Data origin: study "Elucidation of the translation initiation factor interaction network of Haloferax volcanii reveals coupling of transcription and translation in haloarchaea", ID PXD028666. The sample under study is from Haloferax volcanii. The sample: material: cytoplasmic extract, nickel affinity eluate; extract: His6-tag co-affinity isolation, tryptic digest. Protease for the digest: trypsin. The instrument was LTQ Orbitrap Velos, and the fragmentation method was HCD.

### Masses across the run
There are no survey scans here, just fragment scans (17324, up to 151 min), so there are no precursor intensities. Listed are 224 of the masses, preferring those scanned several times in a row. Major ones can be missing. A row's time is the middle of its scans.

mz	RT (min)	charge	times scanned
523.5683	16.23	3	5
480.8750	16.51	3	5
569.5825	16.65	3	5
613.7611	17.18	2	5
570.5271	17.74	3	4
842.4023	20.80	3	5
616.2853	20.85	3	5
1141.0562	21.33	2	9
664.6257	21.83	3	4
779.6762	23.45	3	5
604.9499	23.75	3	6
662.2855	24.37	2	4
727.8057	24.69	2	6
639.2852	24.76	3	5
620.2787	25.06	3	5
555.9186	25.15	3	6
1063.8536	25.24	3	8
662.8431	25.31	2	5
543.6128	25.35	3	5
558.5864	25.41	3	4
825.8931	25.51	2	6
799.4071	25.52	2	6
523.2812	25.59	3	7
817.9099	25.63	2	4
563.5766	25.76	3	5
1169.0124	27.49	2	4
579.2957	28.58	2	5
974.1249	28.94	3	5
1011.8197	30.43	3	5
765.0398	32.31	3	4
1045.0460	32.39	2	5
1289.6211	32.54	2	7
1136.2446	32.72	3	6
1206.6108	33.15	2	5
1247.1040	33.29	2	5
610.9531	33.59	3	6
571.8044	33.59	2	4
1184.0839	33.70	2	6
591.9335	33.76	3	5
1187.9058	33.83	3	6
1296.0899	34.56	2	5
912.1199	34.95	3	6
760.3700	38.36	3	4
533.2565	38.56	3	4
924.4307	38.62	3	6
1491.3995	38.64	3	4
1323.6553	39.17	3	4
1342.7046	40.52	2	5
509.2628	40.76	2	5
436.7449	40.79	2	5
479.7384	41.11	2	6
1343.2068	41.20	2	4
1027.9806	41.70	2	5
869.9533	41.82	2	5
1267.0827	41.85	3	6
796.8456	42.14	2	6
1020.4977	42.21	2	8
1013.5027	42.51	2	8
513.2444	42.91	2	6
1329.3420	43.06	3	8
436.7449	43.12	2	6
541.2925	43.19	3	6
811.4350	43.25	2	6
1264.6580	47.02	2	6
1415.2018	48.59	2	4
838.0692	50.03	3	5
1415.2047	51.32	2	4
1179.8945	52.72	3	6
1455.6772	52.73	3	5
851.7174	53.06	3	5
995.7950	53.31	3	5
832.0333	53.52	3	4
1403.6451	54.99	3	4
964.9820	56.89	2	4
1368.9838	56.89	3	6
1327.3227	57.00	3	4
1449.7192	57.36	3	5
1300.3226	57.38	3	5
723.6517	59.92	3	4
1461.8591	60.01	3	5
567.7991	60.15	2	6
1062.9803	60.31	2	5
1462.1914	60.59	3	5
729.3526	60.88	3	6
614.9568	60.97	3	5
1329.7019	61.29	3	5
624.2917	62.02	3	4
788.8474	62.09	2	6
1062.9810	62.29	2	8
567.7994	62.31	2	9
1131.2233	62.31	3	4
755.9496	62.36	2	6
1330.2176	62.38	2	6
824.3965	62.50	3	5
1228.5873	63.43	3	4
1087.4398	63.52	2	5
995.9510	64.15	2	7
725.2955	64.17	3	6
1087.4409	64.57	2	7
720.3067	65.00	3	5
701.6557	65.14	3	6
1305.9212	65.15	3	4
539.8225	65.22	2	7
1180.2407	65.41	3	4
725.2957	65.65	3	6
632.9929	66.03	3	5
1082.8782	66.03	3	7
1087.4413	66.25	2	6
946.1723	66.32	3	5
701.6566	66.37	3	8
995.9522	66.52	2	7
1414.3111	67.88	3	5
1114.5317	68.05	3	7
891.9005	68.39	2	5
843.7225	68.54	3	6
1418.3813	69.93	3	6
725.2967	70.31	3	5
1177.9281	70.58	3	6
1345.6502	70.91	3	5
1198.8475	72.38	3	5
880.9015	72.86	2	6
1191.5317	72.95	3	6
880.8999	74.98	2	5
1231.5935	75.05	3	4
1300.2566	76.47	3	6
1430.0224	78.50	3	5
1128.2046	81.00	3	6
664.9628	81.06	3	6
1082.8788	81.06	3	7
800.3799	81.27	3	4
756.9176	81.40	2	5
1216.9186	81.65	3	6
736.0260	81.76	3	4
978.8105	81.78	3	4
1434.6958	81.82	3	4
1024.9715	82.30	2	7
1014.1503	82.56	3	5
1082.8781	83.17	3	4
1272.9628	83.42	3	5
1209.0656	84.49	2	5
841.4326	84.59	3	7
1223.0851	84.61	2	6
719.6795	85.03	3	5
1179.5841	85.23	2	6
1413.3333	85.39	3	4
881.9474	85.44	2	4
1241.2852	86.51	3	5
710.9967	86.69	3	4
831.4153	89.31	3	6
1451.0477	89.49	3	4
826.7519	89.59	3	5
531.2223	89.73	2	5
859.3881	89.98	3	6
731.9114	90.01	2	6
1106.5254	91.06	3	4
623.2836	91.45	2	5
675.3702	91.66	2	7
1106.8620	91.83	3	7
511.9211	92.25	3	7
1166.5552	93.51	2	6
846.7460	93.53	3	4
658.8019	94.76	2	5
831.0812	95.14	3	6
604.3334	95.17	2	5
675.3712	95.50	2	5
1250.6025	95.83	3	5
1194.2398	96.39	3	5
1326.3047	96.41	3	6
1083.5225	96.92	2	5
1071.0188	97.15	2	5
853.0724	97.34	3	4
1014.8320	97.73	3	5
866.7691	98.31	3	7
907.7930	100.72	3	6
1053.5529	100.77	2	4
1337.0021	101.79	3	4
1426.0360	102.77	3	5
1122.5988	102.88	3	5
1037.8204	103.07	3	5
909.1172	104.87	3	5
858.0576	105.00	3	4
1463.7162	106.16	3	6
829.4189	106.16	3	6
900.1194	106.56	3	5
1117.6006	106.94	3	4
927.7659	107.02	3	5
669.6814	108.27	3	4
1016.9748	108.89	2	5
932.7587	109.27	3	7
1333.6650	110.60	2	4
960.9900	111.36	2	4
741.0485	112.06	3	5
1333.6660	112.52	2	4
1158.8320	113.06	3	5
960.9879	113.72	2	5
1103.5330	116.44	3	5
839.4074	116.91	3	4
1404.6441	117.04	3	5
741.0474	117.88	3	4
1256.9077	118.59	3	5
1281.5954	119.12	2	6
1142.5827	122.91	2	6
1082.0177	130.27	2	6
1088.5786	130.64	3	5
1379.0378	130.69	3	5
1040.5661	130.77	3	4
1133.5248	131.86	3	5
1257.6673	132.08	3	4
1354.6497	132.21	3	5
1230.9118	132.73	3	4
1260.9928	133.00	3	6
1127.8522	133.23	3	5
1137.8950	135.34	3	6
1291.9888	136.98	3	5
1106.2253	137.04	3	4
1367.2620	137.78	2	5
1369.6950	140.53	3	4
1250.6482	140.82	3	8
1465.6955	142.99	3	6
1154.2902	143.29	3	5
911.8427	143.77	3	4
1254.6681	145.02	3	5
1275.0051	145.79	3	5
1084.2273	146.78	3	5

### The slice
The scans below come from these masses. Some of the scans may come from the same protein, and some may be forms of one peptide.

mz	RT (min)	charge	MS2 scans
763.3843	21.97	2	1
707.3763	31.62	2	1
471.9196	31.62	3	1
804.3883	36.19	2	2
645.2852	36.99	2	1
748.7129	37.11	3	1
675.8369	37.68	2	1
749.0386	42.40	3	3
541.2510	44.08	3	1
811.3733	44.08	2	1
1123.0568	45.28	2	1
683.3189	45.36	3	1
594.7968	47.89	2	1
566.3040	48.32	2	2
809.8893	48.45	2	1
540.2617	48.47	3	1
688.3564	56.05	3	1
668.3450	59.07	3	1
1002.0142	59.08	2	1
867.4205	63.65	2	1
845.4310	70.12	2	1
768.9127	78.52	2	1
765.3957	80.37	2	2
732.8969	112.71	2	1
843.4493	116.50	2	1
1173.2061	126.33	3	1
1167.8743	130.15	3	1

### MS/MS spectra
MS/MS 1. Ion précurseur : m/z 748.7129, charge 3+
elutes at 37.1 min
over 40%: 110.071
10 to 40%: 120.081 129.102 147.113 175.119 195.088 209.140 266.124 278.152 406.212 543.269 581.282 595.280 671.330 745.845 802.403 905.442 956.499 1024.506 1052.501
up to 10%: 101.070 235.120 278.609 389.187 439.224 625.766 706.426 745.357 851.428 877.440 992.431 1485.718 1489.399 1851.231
Candidate peptides:
  AGNNGTRPHFHVSNLVHGAMK: near certain, 99%
From: Uncharacterized protein (HVO_C0032, D4H0C0)
Interpreted peaks: 110.07 Imm-H | 543.27 y5 | 1024.51 a10 | 1052.50 b10 | 406.21 y4 | 195.09 HG internal | 956.50 y9 | 671.33 b7 | 147.11 y1 | 905.44 b9 | 595.28 b11^2 | 278.15 y2 | 266.12 HGA internal | 129.10 y1-H2O | 120.08 Imm-F | 851.43 b16^2 | 235.12 PH internal | 877.44 a9 | 745.36 b14^2 | 101.07 a2 | 389.19 y4-NH3

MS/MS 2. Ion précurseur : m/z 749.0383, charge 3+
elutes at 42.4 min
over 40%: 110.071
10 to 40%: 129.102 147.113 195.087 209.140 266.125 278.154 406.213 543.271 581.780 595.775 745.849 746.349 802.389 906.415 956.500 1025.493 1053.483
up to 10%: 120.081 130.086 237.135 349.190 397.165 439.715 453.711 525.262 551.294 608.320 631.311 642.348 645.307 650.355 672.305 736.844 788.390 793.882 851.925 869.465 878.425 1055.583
Compared with scan 1, the neutral mass is about 0.98 Da heavier. The peaks in common include that scan's y1, y2, y4, y5 and y9. Shifted by that mass, divided by the ion's charge: that scan's b7 to 672.31, b9 to 906.42, b10 to 1053.48, b11^2 to 595.78, b14^2 to 745.85.
Candidate peptides:
  AGNN[Deamidated]GTRPHFHVSNLVHGAMK: likely, 80%
  AGN[Deamidated]NGTRPHFHVSNLVHGAMK: long shot, 20%
From: Uncharacterized protein (HVO_C0032, D4H0C0)
Interpreted peaks for the leading candidate: 110.07 Imm-H | 1053.48 b10 | 543.27 y5 | 1025.49 a10 | 406.21 y4 | 906.42 b9 | 956.50 y9 | 746.35 b14^2 M+1 | 745.85 b14^2 | 802.39 b15^2 | 595.78 b11^2 | 266.13 HGA internal | 195.09 HG internal | 147.11 y1 | 129.10 y1-H2O | 209.14 HV-CO internal | 278.15 y2 | 453.71 b9^2 | 120.08 Imm-F | 736.84 b14-H2O^2 | 642.35 y6 | 672.31 b7 | 130.09 y1-NH3 | 349.19 y3 | 878.43 a9 | 851.93 b16^2 | 869.47 y8 | 237.14 HV internal | 645.31 b12^2 | 397.17 HGAM internal | 793.88 b15-NH3^2

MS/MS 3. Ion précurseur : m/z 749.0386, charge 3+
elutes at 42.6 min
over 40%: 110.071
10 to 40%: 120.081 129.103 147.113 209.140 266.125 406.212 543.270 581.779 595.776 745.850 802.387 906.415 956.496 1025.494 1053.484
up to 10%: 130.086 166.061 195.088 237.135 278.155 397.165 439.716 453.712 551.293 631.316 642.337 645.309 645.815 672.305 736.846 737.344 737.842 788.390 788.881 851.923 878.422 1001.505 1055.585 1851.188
Compared with scan 1, this peptide measures about 0.98 Da heavier. Recurring here: that scan's y1, y2, y4, y5 and y9. Shifted by that mass, divided by the ion's charge: that scan's b7 to 672.31, b9 to 906.42, b10 to 1053.48, b11^2 to 595.78, b14^2 to 745.85.
Candidate peptides:
  AGN[Deamidated]NGTRPHFHVSNLVHGAMK: likely, 65%
  AGNN[Deamidated]GTRPHFHVSNLVHGAMK: long shot, 35%
From: Uncharacterized protein (HVO_C0032, D4H0C0)
Interpreted peaks for the leading candidate: 110.07 Imm-H | 1025.49 a10 | 1053.48 b10 | 543.27 y5 | 406.21 y4 | 956.50 y9 | 595.78 b11^2 | 745.85 b14^2 | 266.13 HGA internal | 906.42 b9 | 147.11 y1 | 802.39 b15^2 | 129.10 y1-H2O | 120.08 Imm-F | 209.14 HV-CO internal | 278.16 y2 | 878.42 a9 | 195.09 HG internal | 851.92 b16^2 | 130.09 y1-NH3 | 397.17 HGAM internal | 737.84 b14-H2O^2 M+2 | 672.31 b7 | 642.34 y6 | 737.34 b14-H2O^2 M+1 | 237.14 HV internal | 1001.51 y18^2 | 453.71 b9^2 | 736.85 b14-H2O^2 | 645.82 b12^2 M+1 | 645.31 b12^2

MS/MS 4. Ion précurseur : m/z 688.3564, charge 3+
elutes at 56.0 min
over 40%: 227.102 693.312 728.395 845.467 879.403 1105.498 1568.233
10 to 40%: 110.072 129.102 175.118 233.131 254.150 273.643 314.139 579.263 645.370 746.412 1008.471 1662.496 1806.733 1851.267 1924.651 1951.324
Candidate peptides:
  TSGKGTLTVLPESVNTEDSK: very likely, 90%
From: AbrB/MazE/SpoVT family DNA-binding domain-containing protein (FQA18_03420, A0A558GDY4)
Interpreted peaks: 1105.50 y10 | 845.47 b9 | 879.40 y8 | 728.40 b8-H2O | 693.31 y6 | 227.10 PE internal | 579.26 y5 | 746.41 b8 | 129.10 y1-H2O

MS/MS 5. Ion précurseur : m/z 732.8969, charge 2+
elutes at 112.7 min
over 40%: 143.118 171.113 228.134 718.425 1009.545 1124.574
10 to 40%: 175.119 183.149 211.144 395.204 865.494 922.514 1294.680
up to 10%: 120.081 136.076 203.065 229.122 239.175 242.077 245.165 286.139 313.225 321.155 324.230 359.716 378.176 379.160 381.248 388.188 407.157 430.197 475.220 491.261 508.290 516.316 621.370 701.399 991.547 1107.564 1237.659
Candidate peptides:
  AVGLDSGFPLIGYR: near certain, 99%
From: AbrB/MazE/SpoVT family DNA-binding domain-containing protein (FQA18_03420, A0A558GDY4)
Interpreted peaks: 143.12 a2 | 718.43 y6 | 1009.55 y9 | 228.13 b3 | 1124.57 y10 | 171.11 b2 | 922.51 y8 | 1294.68 y12 | 395.20 y3 | 175.12 y1 | 211.14 PL internal | 865.49 y7 | 183.15 PL-CO internal | 120.08 Imm-F | 508.29 y4 | 701.40 y6-NH3 | 286.14 GLD internal | 491.26 y4-NH3 | 1237.66 y11 | 378.18 y3-NH3 | 621.37 y5 | 324.23 PLI internal | 203.07 DS internal | 136.08 Imm-Y | 381.25 PLIG internal | 407.16 DSGF internal | 321.16 y2-NH3

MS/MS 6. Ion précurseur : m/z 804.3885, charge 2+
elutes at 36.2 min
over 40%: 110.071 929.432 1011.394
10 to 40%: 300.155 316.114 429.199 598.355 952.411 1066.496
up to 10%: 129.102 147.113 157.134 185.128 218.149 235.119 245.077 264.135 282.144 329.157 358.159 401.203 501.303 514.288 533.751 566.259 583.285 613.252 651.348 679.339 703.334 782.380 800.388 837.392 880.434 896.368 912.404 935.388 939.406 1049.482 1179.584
Candidate peptides:
  LADELHPERAEAQE: very likely, 90%
From: Small ribosomal subunit protein uS4 (rps4, A0A558G966)
Interpreted peaks: 929.43 y8 | 110.07 Imm-H | 1066.50 y9 | 429.20 b4 | 300.16 b3 | 316.11 ADE internal | 912.40 y8-NH3 | 185.13 b2 | 651.35 a6 | 157.13 a2 | 401.20 a4 | 245.08 DE internal | 358.16 DEL internal | 533.75 y9^2 | 583.29 PERAE internal | 1179.58 y10 | 703.33 y6 | 235.12 HP internal | 282.14 b3-H2O | 1049.48 y9-NH3 | 679.34 b6

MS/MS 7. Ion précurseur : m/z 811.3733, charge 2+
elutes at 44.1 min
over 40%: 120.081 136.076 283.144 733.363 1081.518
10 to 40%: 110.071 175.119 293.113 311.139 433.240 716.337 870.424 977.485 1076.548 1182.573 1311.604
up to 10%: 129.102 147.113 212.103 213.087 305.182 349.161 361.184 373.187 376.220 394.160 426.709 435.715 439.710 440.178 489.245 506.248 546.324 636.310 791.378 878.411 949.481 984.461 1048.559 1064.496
Candidate peptides:
  FYETPNHPFQGER: near certain, 99%
From: Small ribosomal subunit protein uS4 (rps4, A0A558G966)
Interpreted peaks: 733.36 y6 | 283.14 a2 | 1081.52 y9 | 136.08 Imm-Y | 120.08 Imm-F | 311.14 b2 | 110.07 Imm-H | 870.42 y7 | 716.34 y6-NH3 | 175.12 y1 | 293.11 YE internal | 1311.60 y11 | 1182.57 y10 | 984.46 y8 | 349.16 PNH internal | 636.31 y5 | 489.25 y4 | 440.18 b3 | 1064.50 y9-NH3 | 373.19 PFQ internal | 212.10 PN internal | 394.16 YET internal | 361.18 y3 | 426.71 y7-H2O^2 | 435.72 y7^2
Likely interfering peptide: RHPDIGDSVVIGAGTK (2+), giving 147.11 y1 | 305.18 y3 | 376.22 y4 | 433.24 y5 | 506.25 b4 | 546.32 y6 | 791.38 b7 | 878.41 b8 | 977.49 b9 | 1076.55 b10

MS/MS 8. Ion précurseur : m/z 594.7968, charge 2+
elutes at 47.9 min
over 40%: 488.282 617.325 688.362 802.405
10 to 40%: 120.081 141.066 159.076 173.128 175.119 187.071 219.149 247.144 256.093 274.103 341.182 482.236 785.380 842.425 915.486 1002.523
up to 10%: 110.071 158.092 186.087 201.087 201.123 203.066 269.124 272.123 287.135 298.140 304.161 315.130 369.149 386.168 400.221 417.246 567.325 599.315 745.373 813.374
Candidate peptides:
  ADSLNAEALER: near certain, 99%
From: AbrB/MazE/SpoVT family DNA-binding domain-containing protein (FQA18_03420, A0A558GDY4)
Interpreted peaks: 802.41 y7 | 688.36 y6 | 488.28 y4 | 617.33 y5 | 187.07 b2 | 175.12 y1 | 173.13 SL-CO internal | 256.09 b3-H2O | 274.10 b3 | 785.38 y7-NH3 | 1002.52 y9 | 159.08 a2 | 915.49 y8 | 386.17 NAEA internal | 186.09 NA internal | 417.25 y3 | 272.12 AEA internal | 158.09 y1-NH3 | 304.16 y2 | 287.14 y2-NH3 | 315.13 NAE internal | 201.12 SL internal | 400.22 y3-NH3 | 203.07 DS internal | 201.09 AE internal | 599.32 y5-H2O

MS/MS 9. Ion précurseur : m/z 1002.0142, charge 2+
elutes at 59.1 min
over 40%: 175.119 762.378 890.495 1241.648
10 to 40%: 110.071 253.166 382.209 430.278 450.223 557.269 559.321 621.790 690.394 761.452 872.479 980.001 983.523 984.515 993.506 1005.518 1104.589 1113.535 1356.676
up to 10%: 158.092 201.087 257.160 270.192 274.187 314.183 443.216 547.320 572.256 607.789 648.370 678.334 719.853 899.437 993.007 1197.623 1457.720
Candidate peptides:
  IREFTDHVDEITTTAVR: near certain, 99%
From: AbrB/MazE/SpoVT family DNA-binding domain-containing protein (FQA18_03420, A0A558GDY4)
Interpreted peaks: 762.38 b6 | 1241.65 y11 | 175.12 y1 | 890.50 y8 | 621.79 b10^2 | 993.51 precursor-NH3^2 | 253.17 b2-NH3 | 1113.54 b9 | 1005.52 y9 | 557.27 b9^2 | 1104.59 y10 | 761.45 y7 | 382.21 b3-NH3 | 1356.68 y12 | 110.07 Imm-H | 872.48 y8-H2O | 899.44 b7 | 1457.72 y13 | 993.01 precursor-H2O^2 | 270.19 b2 | 158.09 y1-NH3 | 648.37 y6 | 678.33 b11^2 | 257.16 y2-NH3 | 274.19 y2 | 719.85 b12-H2O^2 | 547.32 y5

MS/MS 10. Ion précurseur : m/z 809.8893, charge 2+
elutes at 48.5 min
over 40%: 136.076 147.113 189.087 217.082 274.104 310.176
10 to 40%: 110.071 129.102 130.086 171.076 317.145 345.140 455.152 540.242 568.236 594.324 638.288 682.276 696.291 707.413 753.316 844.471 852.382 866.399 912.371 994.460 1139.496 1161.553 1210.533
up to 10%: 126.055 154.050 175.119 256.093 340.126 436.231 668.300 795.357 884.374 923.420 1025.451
Candidate peptides:
  SEGALDSDHINAVYK: near certain, 99%
From: AbrB/MazE/SpoVT family DNA-binding domain-containing protein (FQA18_03420, A0A558GDY4)
Interpreted peaks: 274.10 b3 | 310.18 y2 | 217.08 b2 | 189.09 a2 | 147.11 y1 | 136.08 Imm-Y | 129.10 y1-H2O | 345.14 b4 | 130.09 y1-NH3 | 455.15 DSDH internal | 594.32 y5 | 317.15 a4 | 110.07 Imm-H | 912.37 b9 | 1139.50 b11 | 1210.53 b12 | 707.41 y6 | 844.47 y7 | 1161.55 y10 | 884.37 a9 | 436.23 HINA internal | 256.09 b3-H2O | 1025.45 b10 | 340.13 SDH internal

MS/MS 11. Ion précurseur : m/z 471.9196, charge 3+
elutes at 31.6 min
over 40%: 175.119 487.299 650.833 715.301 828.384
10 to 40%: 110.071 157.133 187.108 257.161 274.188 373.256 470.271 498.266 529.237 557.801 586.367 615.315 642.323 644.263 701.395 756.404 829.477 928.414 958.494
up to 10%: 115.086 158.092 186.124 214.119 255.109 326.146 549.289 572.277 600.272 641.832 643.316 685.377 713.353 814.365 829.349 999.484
Candidate peptides:
  IADREGADVNVVR: near certain, 99%
From: HD domain-containing protein (FQA18_16335, A0A558G785)
Interpreted peaks: 650.83 y12^2 | 828.38 b8 | 487.30 y4 | 175.12 y1 | 586.37 y5 | 557.80 y10^2 | 274.19 y2 | 615.32 y11^2 | 642.32 b6 | 257.16 y2-NH3 | 373.26 y3 | 157.13 a2 | 958.49 y9 | 701.40 y6 | 470.27 y4-NH3 | 186.12 VN-CO internal | 214.12 VN internal | 549.29 y10-NH3^2 | 158.09 y1-NH3 | 641.83 y12-H2O^2 | 713.35 b7

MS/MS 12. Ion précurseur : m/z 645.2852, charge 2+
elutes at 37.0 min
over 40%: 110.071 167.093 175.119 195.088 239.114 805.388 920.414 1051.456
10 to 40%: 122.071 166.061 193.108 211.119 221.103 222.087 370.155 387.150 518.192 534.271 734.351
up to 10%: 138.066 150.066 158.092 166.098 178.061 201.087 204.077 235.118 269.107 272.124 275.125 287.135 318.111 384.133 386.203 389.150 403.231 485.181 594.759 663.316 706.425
Candidate peptides:
  THMDAAEMVER: near certain, 99%
From: HD domain-containing protein (FQA18_16335, A0A558G785)
Interpreted peaks: 239.11 b2 | 1051.46 y9 | 110.07 Imm-H | 920.41 y8 | 805.39 y7 | 175.12 y1 | 211.12 a2 | 534.27 y4 | 734.35 y6 | 370.16 b3 | 221.10 b2-H2O | 387.15 DAAE internal | 269.11 HM internal | 272.12 AAE internal | 663.32 y5 | 594.76 y10^2 | 318.11 MDA internal | 287.14 y2-NH3 | 485.18 b4 | 158.09 y1-NH3 | 384.13 HMD internal | 389.15 MDAA internal | 386.20 y3-NH3 | 403.23 y3 | 201.09 AE internal

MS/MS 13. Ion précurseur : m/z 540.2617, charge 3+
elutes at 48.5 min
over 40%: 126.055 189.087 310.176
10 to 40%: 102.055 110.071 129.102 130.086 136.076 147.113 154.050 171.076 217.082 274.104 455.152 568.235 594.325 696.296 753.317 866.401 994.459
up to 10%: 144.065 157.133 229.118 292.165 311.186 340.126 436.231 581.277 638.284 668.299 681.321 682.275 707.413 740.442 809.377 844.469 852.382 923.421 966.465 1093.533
The same neutral mass as scan 10, in a different charge state and at about the same time. The peaks in common include that scan's b2, b3, y1, y2, y5, y6 and y7.
Candidate peptides:
  SEGALDSDHINAVYK: near certain, 99%
From: AbrB/MazE/SpoVT family DNA-binding domain-containing protein (FQA18_03420, A0A558GDY4)
Interpreted peaks: 189.09 a2 | 310.18 y2 | 136.08 Imm-Y | 217.08 b2 | 147.11 y1 | 130.09 y1-NH3 | 129.10 y1-H2O | 110.07 Imm-H | 274.10 b3 | 594.33 y5 | 102.06 Imm-E | 455.15 DSDH internal | 707.41 y6 | 340.13 SDH internal | 229.12 LD internal | 292.17 y2-H2O | 581.28 y10^2 | 844.47 y7 | 436.23 HINA internal

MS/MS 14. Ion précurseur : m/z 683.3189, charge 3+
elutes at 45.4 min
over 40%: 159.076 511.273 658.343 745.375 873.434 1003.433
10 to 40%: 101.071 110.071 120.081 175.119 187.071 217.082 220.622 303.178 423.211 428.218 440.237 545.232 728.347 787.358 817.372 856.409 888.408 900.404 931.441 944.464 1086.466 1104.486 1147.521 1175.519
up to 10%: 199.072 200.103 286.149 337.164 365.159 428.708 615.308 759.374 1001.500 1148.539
Candidate peptides:
  DASDRLETDTAQSFAHQR: near certain, 99%
From: HD domain-containing protein (FQA18_16335, A0A558G785)
Interpreted peaks: 745.38 y6 | 1003.43 b9 | 159.08 a2 | 511.27 y4 | 873.43 y7 | 658.34 y5 | 856.41 y7-NH3 | 440.24 y3 | 787.36 b7 | 175.12 y1 | 120.08 Imm-F | 303.18 y2 | 101.07 Imm-Q | 110.07 Imm-H | 1147.52 a11 | 888.41 b8 | 187.07 b2 | 1104.49 b10 | 423.21 y3-NH3 | 1175.52 b11 | 1086.47 b10-H2O | 944.46 y8 | 217.08 TD internal | 220.62 y3^2 | 728.35 y6-NH3 | 931.44 y16^2 | 545.23 b5 | 428.22 y7-H2O^2 | 428.71 y7-NH3^2 | 337.16 AHQ internal | 200.10 AQ internal | 286.15 y2-NH3 | 199.07 TD-H2O internal

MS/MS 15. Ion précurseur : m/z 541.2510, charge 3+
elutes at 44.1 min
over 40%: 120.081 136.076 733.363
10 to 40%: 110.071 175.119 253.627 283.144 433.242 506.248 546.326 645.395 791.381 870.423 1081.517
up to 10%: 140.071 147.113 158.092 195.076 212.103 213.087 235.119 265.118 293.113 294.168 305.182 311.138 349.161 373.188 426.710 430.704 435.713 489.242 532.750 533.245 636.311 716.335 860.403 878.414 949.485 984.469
Same neutral mass as scan 7, in a different charge state and at about the same time. Recurring here: that scan's y1, y4, y5, y6, y7, y7^2, y8 and y9.
Candidate peptides:
  FYETPNHPFQGER: near certain, 99%
From: Small ribosomal subunit protein uS4 (rps4, A0A558G966)
Interpreted peaks: 120.08 Imm-F | 733.36 y6 | 136.08 Imm-Y | 110.07 Imm-H | 283.14 a2 | 175.12 y1 | 870.42 y7 | 1081.52 y9 | 265.12 YE-CO internal | 636.31 y5 | 349.16 PNH internal | 293.11 YE internal | 212.10 PN internal | 984.47 y8 | 235.12 HP internal | 716.34 y6-NH3 | 435.71 y7^2 | 489.24 y4 | 311.14 b2 | 532.75 y9-NH3^2 | 426.71 y7-H2O^2 | 373.19 PFQ internal | 158.09 y1-NH3
Likely interfering peptide: RHPDIGDSVVIGAGTK (3+), giving 147.11 y1 | 294.17 b2 | 305.18 y3 | 433.24 y5 | 506.25 b4 | 546.33 y6 | 645.40 y7 | 791.38 b7 | 878.41 b8

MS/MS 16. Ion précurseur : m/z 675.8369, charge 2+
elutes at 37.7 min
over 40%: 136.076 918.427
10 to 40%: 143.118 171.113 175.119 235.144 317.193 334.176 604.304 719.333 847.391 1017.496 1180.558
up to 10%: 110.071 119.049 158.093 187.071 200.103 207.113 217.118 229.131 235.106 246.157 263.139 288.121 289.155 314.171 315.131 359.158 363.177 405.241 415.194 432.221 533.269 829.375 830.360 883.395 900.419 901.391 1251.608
Candidate peptides:
  VAYVAQDATDAAR: near certain, 99%
From: Cobalamin import ATP-binding protein BtuD (JK351_15015, A0A8T5C5Y6)
Interpreted peaks: 136.08 Imm-Y | 918.43 y9 | 604.30 y6 | 334.18 b3 | 317.19 y3 | 847.39 y8 | 1017.50 y10 | 719.33 y7 | 235.14 YV-CO internal | 171.11 b2 | 175.12 y1 | 143.12 a2 | 1180.56 y11 | 830.36 y8-NH3 | 263.14 YV internal | 235.11 AY internal | 207.11 AY-CO internal | 533.27 y5 | 315.13 AQD internal | 1251.61 y12 | 829.38 y8-H2O | 158.09 y1-NH3 | 415.19 y4-NH3 | 200.10 AQ internal | 432.22 y4 | 246.16 y2 | 229.13 y2-NH3 | 187.07 DA internal | 288.12 DAT internal | 900.42 y9-H2O | 359.16 ATDA internal

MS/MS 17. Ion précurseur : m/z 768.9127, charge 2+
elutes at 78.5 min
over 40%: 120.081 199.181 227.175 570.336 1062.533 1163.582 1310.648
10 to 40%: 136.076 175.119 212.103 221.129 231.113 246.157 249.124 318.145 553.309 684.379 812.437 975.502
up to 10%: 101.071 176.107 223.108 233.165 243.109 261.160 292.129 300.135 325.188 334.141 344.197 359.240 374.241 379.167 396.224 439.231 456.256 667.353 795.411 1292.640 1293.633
Candidate peptides:
  LIFTSYQNPNLAR: near certain, 99%
From: AbrB/MazE/SpoVT family DNA-binding domain-containing protein (FQA18_03420, A0A558GDY4)
Interpreted peaks: 199.18 a2 | 120.08 Imm-F | 1062.53 y9 | 570.34 y5 | 227.18 b2 | 1310.65 y11 | 1163.58 y10 | 975.50 y8 | 812.44 y7 | 684.38 y6 | 175.12 y1 | 553.31 y5-NH3 | 136.08 Imm-Y | 231.11 FT-H2O internal | 221.13 FT-CO internal | 249.12 FT internal | 246.16 y2 | 212.10 NP internal | 325.19 PNL internal | 795.41 y7-NH3 | 667.35 y6-NH3 | 456.26 y4-NH3 | 292.13 YQ internal | 1293.63 y11-NH3 | 233.17 IF-CO internal | 359.24 y3 | 374.24 b3 | 1292.64 y11-H2O | 243.11 QN internal | 261.16 IF internal | 101.07 Imm-Q | 396.22 PNLA internal | 439.23 NPNL internal

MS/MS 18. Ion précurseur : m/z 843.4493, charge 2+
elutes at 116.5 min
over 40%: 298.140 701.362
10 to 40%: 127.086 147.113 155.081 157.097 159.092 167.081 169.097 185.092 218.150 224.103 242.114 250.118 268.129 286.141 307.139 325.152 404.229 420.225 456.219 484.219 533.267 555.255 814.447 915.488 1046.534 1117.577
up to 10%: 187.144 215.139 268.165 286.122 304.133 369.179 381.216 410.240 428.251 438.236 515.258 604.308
Candidate peptides:
  LGPSTLAMTLPAEWAK: near certain, 99%
From: AbrB/MazE/SpoVT family DNA-binding domain-containing protein (FQA18_03420, A0A558GDY4)
Interpreted peaks: 701.36 y6 | 298.14 PAE internal | 404.23 y3 | 268.13 PST-H2O internal | 484.22 PAEW internal | 555.26 PAEWA internal | 159.09 Imm-W | 533.27 y4 | 157.10 PS-CO internal | 224.10 GPS-H2O internal | 814.45 y7 | 218.15 y2 | 169.10 PA internal | 1117.58 y10 | 185.09 PS internal | 286.14 PST internal | 127.09 GP-CO internal | 1046.53 y9 | 915.49 y8 | 242.11 GPS internal | 167.08 PS-H2O internal | 155.08 GP internal | 147.11 y1 | 304.13 AMT internal | 187.14 TL-CO internal | 215.14 TL internal | 438.24 b5-H2O | 286.12 AMT-H2O internal | 268.17 b3 | 515.26 y4-H2O | 604.31 y5

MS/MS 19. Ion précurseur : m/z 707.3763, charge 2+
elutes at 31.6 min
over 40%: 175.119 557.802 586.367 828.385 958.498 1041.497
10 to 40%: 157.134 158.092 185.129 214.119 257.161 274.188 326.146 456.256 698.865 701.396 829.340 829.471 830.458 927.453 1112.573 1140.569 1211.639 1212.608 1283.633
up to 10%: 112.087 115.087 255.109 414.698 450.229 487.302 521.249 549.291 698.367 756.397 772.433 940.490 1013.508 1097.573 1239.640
The same neutral mass as scan 11, in a different charge state and at about the same time. Shared peaks include that scan's b8, y1, y2, y4, y5, y6, y9 and y10^2.
Candidate peptides:
  IADREGADVNVVR: near certain, 99%
From: HD domain-containing protein (FQA18_16335, A0A558G785)
Interpreted peaks: 828.39 b8 | 175.12 y1 | 586.37 y5 | 557.80 y10^2 | 1041.50 b10 | 958.50 y9 | 1112.57 a11 | 1212.61 y11-NH3 | 927.45 b9 | 157.13 a2 | 1283.63 y12-NH3 | 1211.64 a12 | 1140.57 b11 | 257.16 y2-NH3 | 456.26 b4 | 185.13 b2 | 698.87 precursor-NH3^2 | 701.40 y6 | 274.19 y2 | 158.09 y1-NH3 | 214.12 VN internal | 772.43 y7 | 549.29 y10-NH3^2 | 414.70 b8^2 | 1097.57 y10-NH3 | 940.49 y9-H2O | 1239.64 b12 | 487.30 y4 | 1013.51 a10 | 521.25 b10^2 | 112.09 Imm-R-NH3 | 698.37 precursor-H2O^2

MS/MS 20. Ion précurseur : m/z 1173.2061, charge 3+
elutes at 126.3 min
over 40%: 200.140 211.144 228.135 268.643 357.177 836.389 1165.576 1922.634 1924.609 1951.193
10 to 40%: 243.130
Candidate peptides:
  NLELTADNAEDIANIVM[Oxidation]DAEGHTIDVDQSTMR: toss-up, 55%
From: AbrB/MazE/SpoVT family DNA-binding domain-containing protein (FQA18_03420, A0A558GDY4), if the peptide is right
Interpreted peaks: 357.18 b3 | 200.14 a2 | 228.14 b2 | 836.39 y7

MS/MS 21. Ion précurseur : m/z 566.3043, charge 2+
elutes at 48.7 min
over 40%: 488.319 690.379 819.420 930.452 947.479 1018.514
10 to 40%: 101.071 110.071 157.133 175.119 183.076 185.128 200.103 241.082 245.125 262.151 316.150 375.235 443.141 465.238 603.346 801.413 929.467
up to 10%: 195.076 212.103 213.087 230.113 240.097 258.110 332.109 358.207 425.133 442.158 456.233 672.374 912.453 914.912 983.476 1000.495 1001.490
Candidate peptides:
  IAQESDLLSR: near certain, 99%
From: Small ribosomal subunit protein uS4 (rps4, A0A558G966)
Interpreted peaks: 819.42 y7 | 690.38 y6 | 1018.51 y9 | 488.32 y4 | 947.48 y8 | 930.45 y8-NH3 | 157.13 a2 | 175.12 y1 | 262.15 y2 | 465.24 y8-H2O^2 | 101.07 Imm-Q | 375.24 y3 | 603.35 y5 | 185.13 b2 | 200.10 AQ internal | 929.47 y8-H2O | 801.41 y7-H2O | 316.15 SDL internal | 245.13 y2-NH3 | 358.21 y3-NH3 | 240.10 QE-H2O internal | 332.11 ESD internal | 1001.49 y9-NH3 | 230.11 QE-CO internal | 258.11 QE internal | 672.37 y6-H2O

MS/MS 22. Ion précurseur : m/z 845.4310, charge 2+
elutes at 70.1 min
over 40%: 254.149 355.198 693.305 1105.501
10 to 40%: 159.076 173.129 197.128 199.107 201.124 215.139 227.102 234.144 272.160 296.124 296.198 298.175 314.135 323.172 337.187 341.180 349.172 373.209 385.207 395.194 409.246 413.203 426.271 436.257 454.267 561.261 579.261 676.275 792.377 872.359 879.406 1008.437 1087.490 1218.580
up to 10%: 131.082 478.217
Compared with scan 4, the neutral mass is about 373.20 Da lighter. Recurring here: that scan's y5, y6, y8 and y10. Shifted by that mass: scan 4's b8 to 373.21 (b4 here).
Candidate peptides:
  GTLTVLPESVNTEDSK: near certain, 99%
From: AbrB/MazE/SpoVT family DNA-binding domain-containing protein (FQA18_03420, A0A558GDY4)
Interpreted peaks: 1105.50 y10 | 355.20 b4-H2O | 254.15 b3-H2O | 693.31 y6 | 454.27 b5-H2O | 879.41 y8 | 579.26 y5 | 1218.58 y11 | 373.21 b4 | 314.14 PES internal | 173.13 TV-CO internal | 201.12 TV internal | 197.13 TL-H2O internal | 227.10 PE internal | 1087.49 y10-H2O | 159.08 b2 | 215.14 TL internal | 296.12 PES-H2O internal | 234.14 y2 | 272.16 b3 | 349.17 y3 | 413.20 PESV internal | 792.38 y7 | 676.28 y6-NH3 | 199.11 PE-CO internal | 478.22 y4 | 131.08 a2

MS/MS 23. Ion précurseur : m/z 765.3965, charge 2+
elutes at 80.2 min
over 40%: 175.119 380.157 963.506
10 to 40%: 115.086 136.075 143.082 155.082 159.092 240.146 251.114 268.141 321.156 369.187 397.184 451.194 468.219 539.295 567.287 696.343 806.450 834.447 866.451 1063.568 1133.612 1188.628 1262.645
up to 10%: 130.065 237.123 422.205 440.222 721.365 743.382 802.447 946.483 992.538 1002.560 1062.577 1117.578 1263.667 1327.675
Candidate peptides: no peptide assigned

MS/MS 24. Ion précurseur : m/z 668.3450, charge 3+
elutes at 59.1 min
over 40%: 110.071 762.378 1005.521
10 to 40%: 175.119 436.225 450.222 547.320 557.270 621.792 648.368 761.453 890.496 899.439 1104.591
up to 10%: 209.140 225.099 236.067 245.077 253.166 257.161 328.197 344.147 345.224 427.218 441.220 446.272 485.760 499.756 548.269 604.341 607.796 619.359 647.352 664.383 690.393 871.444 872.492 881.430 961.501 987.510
Same neutral mass as scan 9, in a different charge state and at about the same time. Recurring here: that scan's b10^2, y1, y5, y6, y7, y8, y9 and y10.
Candidate peptides:
  IREFTDHVDEITTTAVR: near certain, 99%
From: AbrB/MazE/SpoVT family DNA-binding domain-containing protein (FQA18_03420, A0A558GDY4)
Interpreted peaks: 762.38 b6 | 110.07 Imm-H | 1005.52 y9 | 557.27 b9^2 | 648.37 y6 | 450.22 b7^2 | 890.50 y8 | 899.44 b7 | 761.45 y7 | 175.12 y1 | 621.79 b10^2 | 547.32 y5 | 1104.59 y10 | 446.27 y4 | 253.17 b2-NH3 | 987.51 y9-H2O | 548.27 b9-H2O^2 | 257.16 y2-NH3 | 872.49 y8-H2O | 441.22 b7-H2O^2 | 647.35 b5 | 499.76 b8^2 | 245.08 DE internal | 871.44 a7 | 328.20 y3-NH3 | 881.43 b7-H2O | 344.15 VDE internal | 619.36 a5 | 345.22 y3

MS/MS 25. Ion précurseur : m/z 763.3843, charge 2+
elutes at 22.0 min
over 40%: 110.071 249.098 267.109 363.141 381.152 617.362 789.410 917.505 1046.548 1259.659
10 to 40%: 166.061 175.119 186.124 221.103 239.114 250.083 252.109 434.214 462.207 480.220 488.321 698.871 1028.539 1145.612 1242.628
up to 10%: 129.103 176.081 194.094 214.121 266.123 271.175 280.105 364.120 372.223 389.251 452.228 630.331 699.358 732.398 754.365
Candidate peptides:
  EHNVEKGDEVTIR: near certain, 99%
From: AbrB/MazE/SpoVT family DNA-binding domain-containing protein (FQA18_03420, A0A558GDY4)
Interpreted peaks: 267.11 b2 | 381.15 b3 | 1046.55 y9 | 1259.66 y11 | 249.10 b2-H2O | 789.41 y7 | 917.51 y8 | 363.14 b3-H2O | 110.07 Imm-H | 617.36 y5 | 1145.61 y10 | 175.12 y1 | 239.11 a2 | 1242.63 y11-NH3 | 252.11 HN internal | 1028.54 y9-H2O | 488.32 y4 | 186.12 KG internal | 480.22 b4 | 462.21 b4-H2O | 389.25 y3 | 214.12 NV internal | 452.23 a4 | 630.33 y11^2 | 271.18 y2-NH3 | 372.22 y3-NH3

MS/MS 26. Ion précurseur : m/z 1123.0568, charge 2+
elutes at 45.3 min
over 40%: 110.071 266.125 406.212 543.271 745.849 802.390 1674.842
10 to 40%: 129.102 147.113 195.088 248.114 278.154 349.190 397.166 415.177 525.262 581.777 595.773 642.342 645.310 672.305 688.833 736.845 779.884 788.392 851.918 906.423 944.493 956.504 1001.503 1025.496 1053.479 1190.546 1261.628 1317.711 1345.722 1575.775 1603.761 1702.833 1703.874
Relative to scan 1, this peptide measures about 0.98 Da heavier. Shared peaks include that scan's y1, y2, y4, y5 and y9. Shifted by that mass, divided by the ion's charge: that scan's b7 to 672.31, b9 to 906.42, b10 to 1053.48, b11^2 to 595.77, b14^2 to 745.85.
Candidate peptides:
  AGN[Deamidated]NGTRPHFHVSNLVHGAMK: toss-up, 50%
  AGNN[Deamidated]GTRPHFHVSNLVHGAMK: toss-up, 45%
From: Uncharacterized protein (HVO_C0032, D4H0C0)
Interpreted peaks for the leading candidate: 543.27 y5 | 745.85 b14^2 | 110.07 Imm-H | 406.21 y4 | 802.39 b15^2 | 1674.84 a16 | 266.13 HGA internal | 195.09 HG internal | 1575.78 a15 | 672.31 b7 | 595.77 b11^2 | 645.31 b12^2 | 736.85 b14-H2O^2 | 1053.48 b10 | 1702.83 b16 | 397.17 HGAM internal | 1025.50 a10 | 1603.76 b15 | 278.15 y2 | 688.83 b13^2 | 147.11 y1 | 944.49 y17^2 | 851.92 b16^2 | 129.10 y1-H2O | 642.34 y6 | 1001.50 y18^2 | 349.19 y3 | 1190.55 b11 | 906.42 b9 | 956.50 y9

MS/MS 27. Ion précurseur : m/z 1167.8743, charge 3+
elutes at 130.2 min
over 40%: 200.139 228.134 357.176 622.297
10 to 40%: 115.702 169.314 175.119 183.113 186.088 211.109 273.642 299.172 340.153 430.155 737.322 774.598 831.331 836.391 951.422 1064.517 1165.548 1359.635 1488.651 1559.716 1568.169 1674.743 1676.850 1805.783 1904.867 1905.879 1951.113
Candidate peptides:
  NLELTADNAEDIANIVMDAEGHTIDVDQSTMR: very likely, 90%
From: AbrB/MazE/SpoVT family DNA-binding domain-containing protein (FQA18_03420, A0A558GDY4)
Interpreted peaks: 228.13 b2 | 200.14 a2 | 357.18 b3 | 622.30 y5 | 1359.64 y12 | 1559.72 y14 | 1805.78 y16 | 836.39 y7 | 951.42 y8 | 1905.88 y17 M+1 | 737.32 y6 | 299.17 IAN internal | 1165.55 y10 | 175.12 y1 | 1674.74 y15 | 1488.65 y13 | 211.11 b2-NH3 | 1904.87 y17 | 1064.52 y9 | 430.16 DNAE internal | 340.15 b3-NH3 | 186.09 NA internal

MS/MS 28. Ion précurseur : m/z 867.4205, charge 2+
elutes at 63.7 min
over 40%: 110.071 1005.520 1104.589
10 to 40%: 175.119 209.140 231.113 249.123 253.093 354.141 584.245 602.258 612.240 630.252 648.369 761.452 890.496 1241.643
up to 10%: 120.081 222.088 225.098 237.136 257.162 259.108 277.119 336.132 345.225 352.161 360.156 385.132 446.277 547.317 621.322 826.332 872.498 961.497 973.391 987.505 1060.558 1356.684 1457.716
Compared with scan 24, the neutral mass is about 269.19 Da lighter. The peaks in common include scan 24's y3, y4, y5, y6, y7, y8, y9 and y10. Moved by the same mass: scan 24's b7 to 630.25 (b5 here).
Candidate peptides:
  EFTDHVDEITTTAVR: near certain, 99%
From: AbrB/MazE/SpoVT family DNA-binding domain-containing protein (FQA18_03420, A0A558GDY4)
Interpreted peaks: 1005.52 y9 | 1104.59 y10 | 110.07 Imm-H | 890.50 y8 | 249.12 a2 | 175.12 y1 | 602.26 a5 | 648.37 y6 | 761.45 y7 | 253.09 DH internal | 1241.64 y11 | 630.25 b5 | 354.14 TDH internal | 209.14 HV-CO internal | 612.24 b5-H2O | 277.12 b2 | 225.10 DH-CO internal | 1356.68 y12 | 621.32 y11^2 | 120.08 Imm-F | 257.16 y2-NH3 | 352.16 DHV internal | 237.14 HV internal | 547.32 y5 | 345.23 y3 | 446.28 y4 | 973.39 b8 | 360.16 b3-H2O | 1457.72 y13 | 259.11 b2-H2O | 987.51 y9-H2O | 826.33 b7-H2O | 336.13 TDH-H2O internal

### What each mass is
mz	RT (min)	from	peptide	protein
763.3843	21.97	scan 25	EHNVEKGDEVTIR	AbrB/MazE/SpoVT family DNA-binding domain-containing protein (A0A558GDY4)
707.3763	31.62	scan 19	IADREGADVNVVR	HD domain-containing protein (A0A558G785)
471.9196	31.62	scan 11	IADREGADVNVVR	HD domain-containing protein (A0A558G785)
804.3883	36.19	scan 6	LADELHPERAEAQE	rps4
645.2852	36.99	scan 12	THMDAAEMVER	HD domain-containing protein (A0A558G785)
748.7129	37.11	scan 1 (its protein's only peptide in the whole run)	AGNNGTRPHFHVSNLVHGAMK	Uncharacterized protein (D4H0C0) (rests on one peptide)
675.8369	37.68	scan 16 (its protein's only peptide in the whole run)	VAYVAQDATDAAR	Cobalamin import ATP-binding protein BtuD (A0A8T5C5Y6) (rests on one peptide)
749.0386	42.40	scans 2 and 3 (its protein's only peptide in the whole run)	AGNN[Deamidated]GTRPHFHVSNLVHGAMK (site uncertain)	Uncharacterized protein (D4H0C0) (rests on one peptide)
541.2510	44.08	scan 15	FYETPNHPFQGER	rps4
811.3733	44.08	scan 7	FYETPNHPFQGER	rps4
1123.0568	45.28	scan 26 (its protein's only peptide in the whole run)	AGN[Deamidated]NGTRPHFHVSNLVHGAMK (site uncertain)	Uncharacterized protein (D4H0C0) (rests on one peptide)
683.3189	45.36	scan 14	DASDRLETDTAQSFAHQR	HD domain-containing protein (A0A558G785)
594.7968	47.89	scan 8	ADSLNAEALER	AbrB/MazE/SpoVT family DNA-binding domain-containing protein (A0A558GDY4)
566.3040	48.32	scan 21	IAQESDLLSR	rps4
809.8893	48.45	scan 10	SEGALDSDHINAVYK	AbrB/MazE/SpoVT family DNA-binding domain-containing protein (A0A558GDY4)
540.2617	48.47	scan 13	SEGALDSDHINAVYK	AbrB/MazE/SpoVT family DNA-binding domain-containing protein (A0A558GDY4)
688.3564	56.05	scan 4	TSGKGTLTVLPESVNTEDSK	AbrB/MazE/SpoVT family DNA-binding domain-containing protein (A0A558GDY4)
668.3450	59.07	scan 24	IREFTDHVDEITTTAVR	AbrB/MazE/SpoVT family DNA-binding domain-containing protein (A0A558GDY4)
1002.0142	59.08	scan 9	IREFTDHVDEITTTAVR	AbrB/MazE/SpoVT family DNA-binding domain-containing protein (A0A558GDY4)
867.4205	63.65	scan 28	EFTDHVDEITTTAVR	AbrB/MazE/SpoVT family DNA-binding domain-containing protein (A0A558GDY4)
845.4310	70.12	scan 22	GTLTVLPESVNTEDSK	AbrB/MazE/SpoVT family DNA-binding domain-containing protein (A0A558GDY4)
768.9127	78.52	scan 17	LIFTSYQNPNLAR	AbrB/MazE/SpoVT family DNA-binding domain-containing protein (A0A558GDY4)
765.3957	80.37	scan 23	unknown	-
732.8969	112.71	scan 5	AVGLDSGFPLIGYR	AbrB/MazE/SpoVT family DNA-binding domain-containing protein (A0A558GDY4)
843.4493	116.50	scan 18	LGPSTLAMTLPAEWAK	AbrB/MazE/SpoVT family DNA-binding domain-containing protein (A0A558GDY4)
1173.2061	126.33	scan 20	NLELTADNAEDIANIVM[Oxidation]DAEGHTIDVDQSTMR (uncertain)	AbrB/MazE/SpoVT family DNA-binding domain-containing protein (A0A558GDY4), if the peptide is right
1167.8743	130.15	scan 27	NLELTADNAEDIANIVMDAEGHTIDVDQSTMR	AbrB/MazE/SpoVT family DNA-binding domain-containing protein (A0A558GDY4)

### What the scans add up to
- Scans 4, 5, 8, 9, 10, 13, 17, 18, 22, 24, 25, 27 and 28: 11 peptides of AbrB/MazE/SpoVT family DNA-binding domain-containing protein (FQA18_03420, A0A558GDY4). These scans cover residues 9-57, 62-72, 90-104, 185-211, 216-247 and 249-265 of its 343 residues. Scan 20 may belong here too.
- Scans 6, 7, 15 and 21: 3 peptides of Small ribosomal subunit protein uS4 (rps4, A0A558G966). These scans cover residues 9-31 and 162-175 of its 175 residues.
- Scans 11, 12, 14 and 19: 3 peptides of HD domain-containing protein (FQA18_16335, A0A558G785). These scans cover residues 64-76, 170-180 and 187-204 of its 230 residues.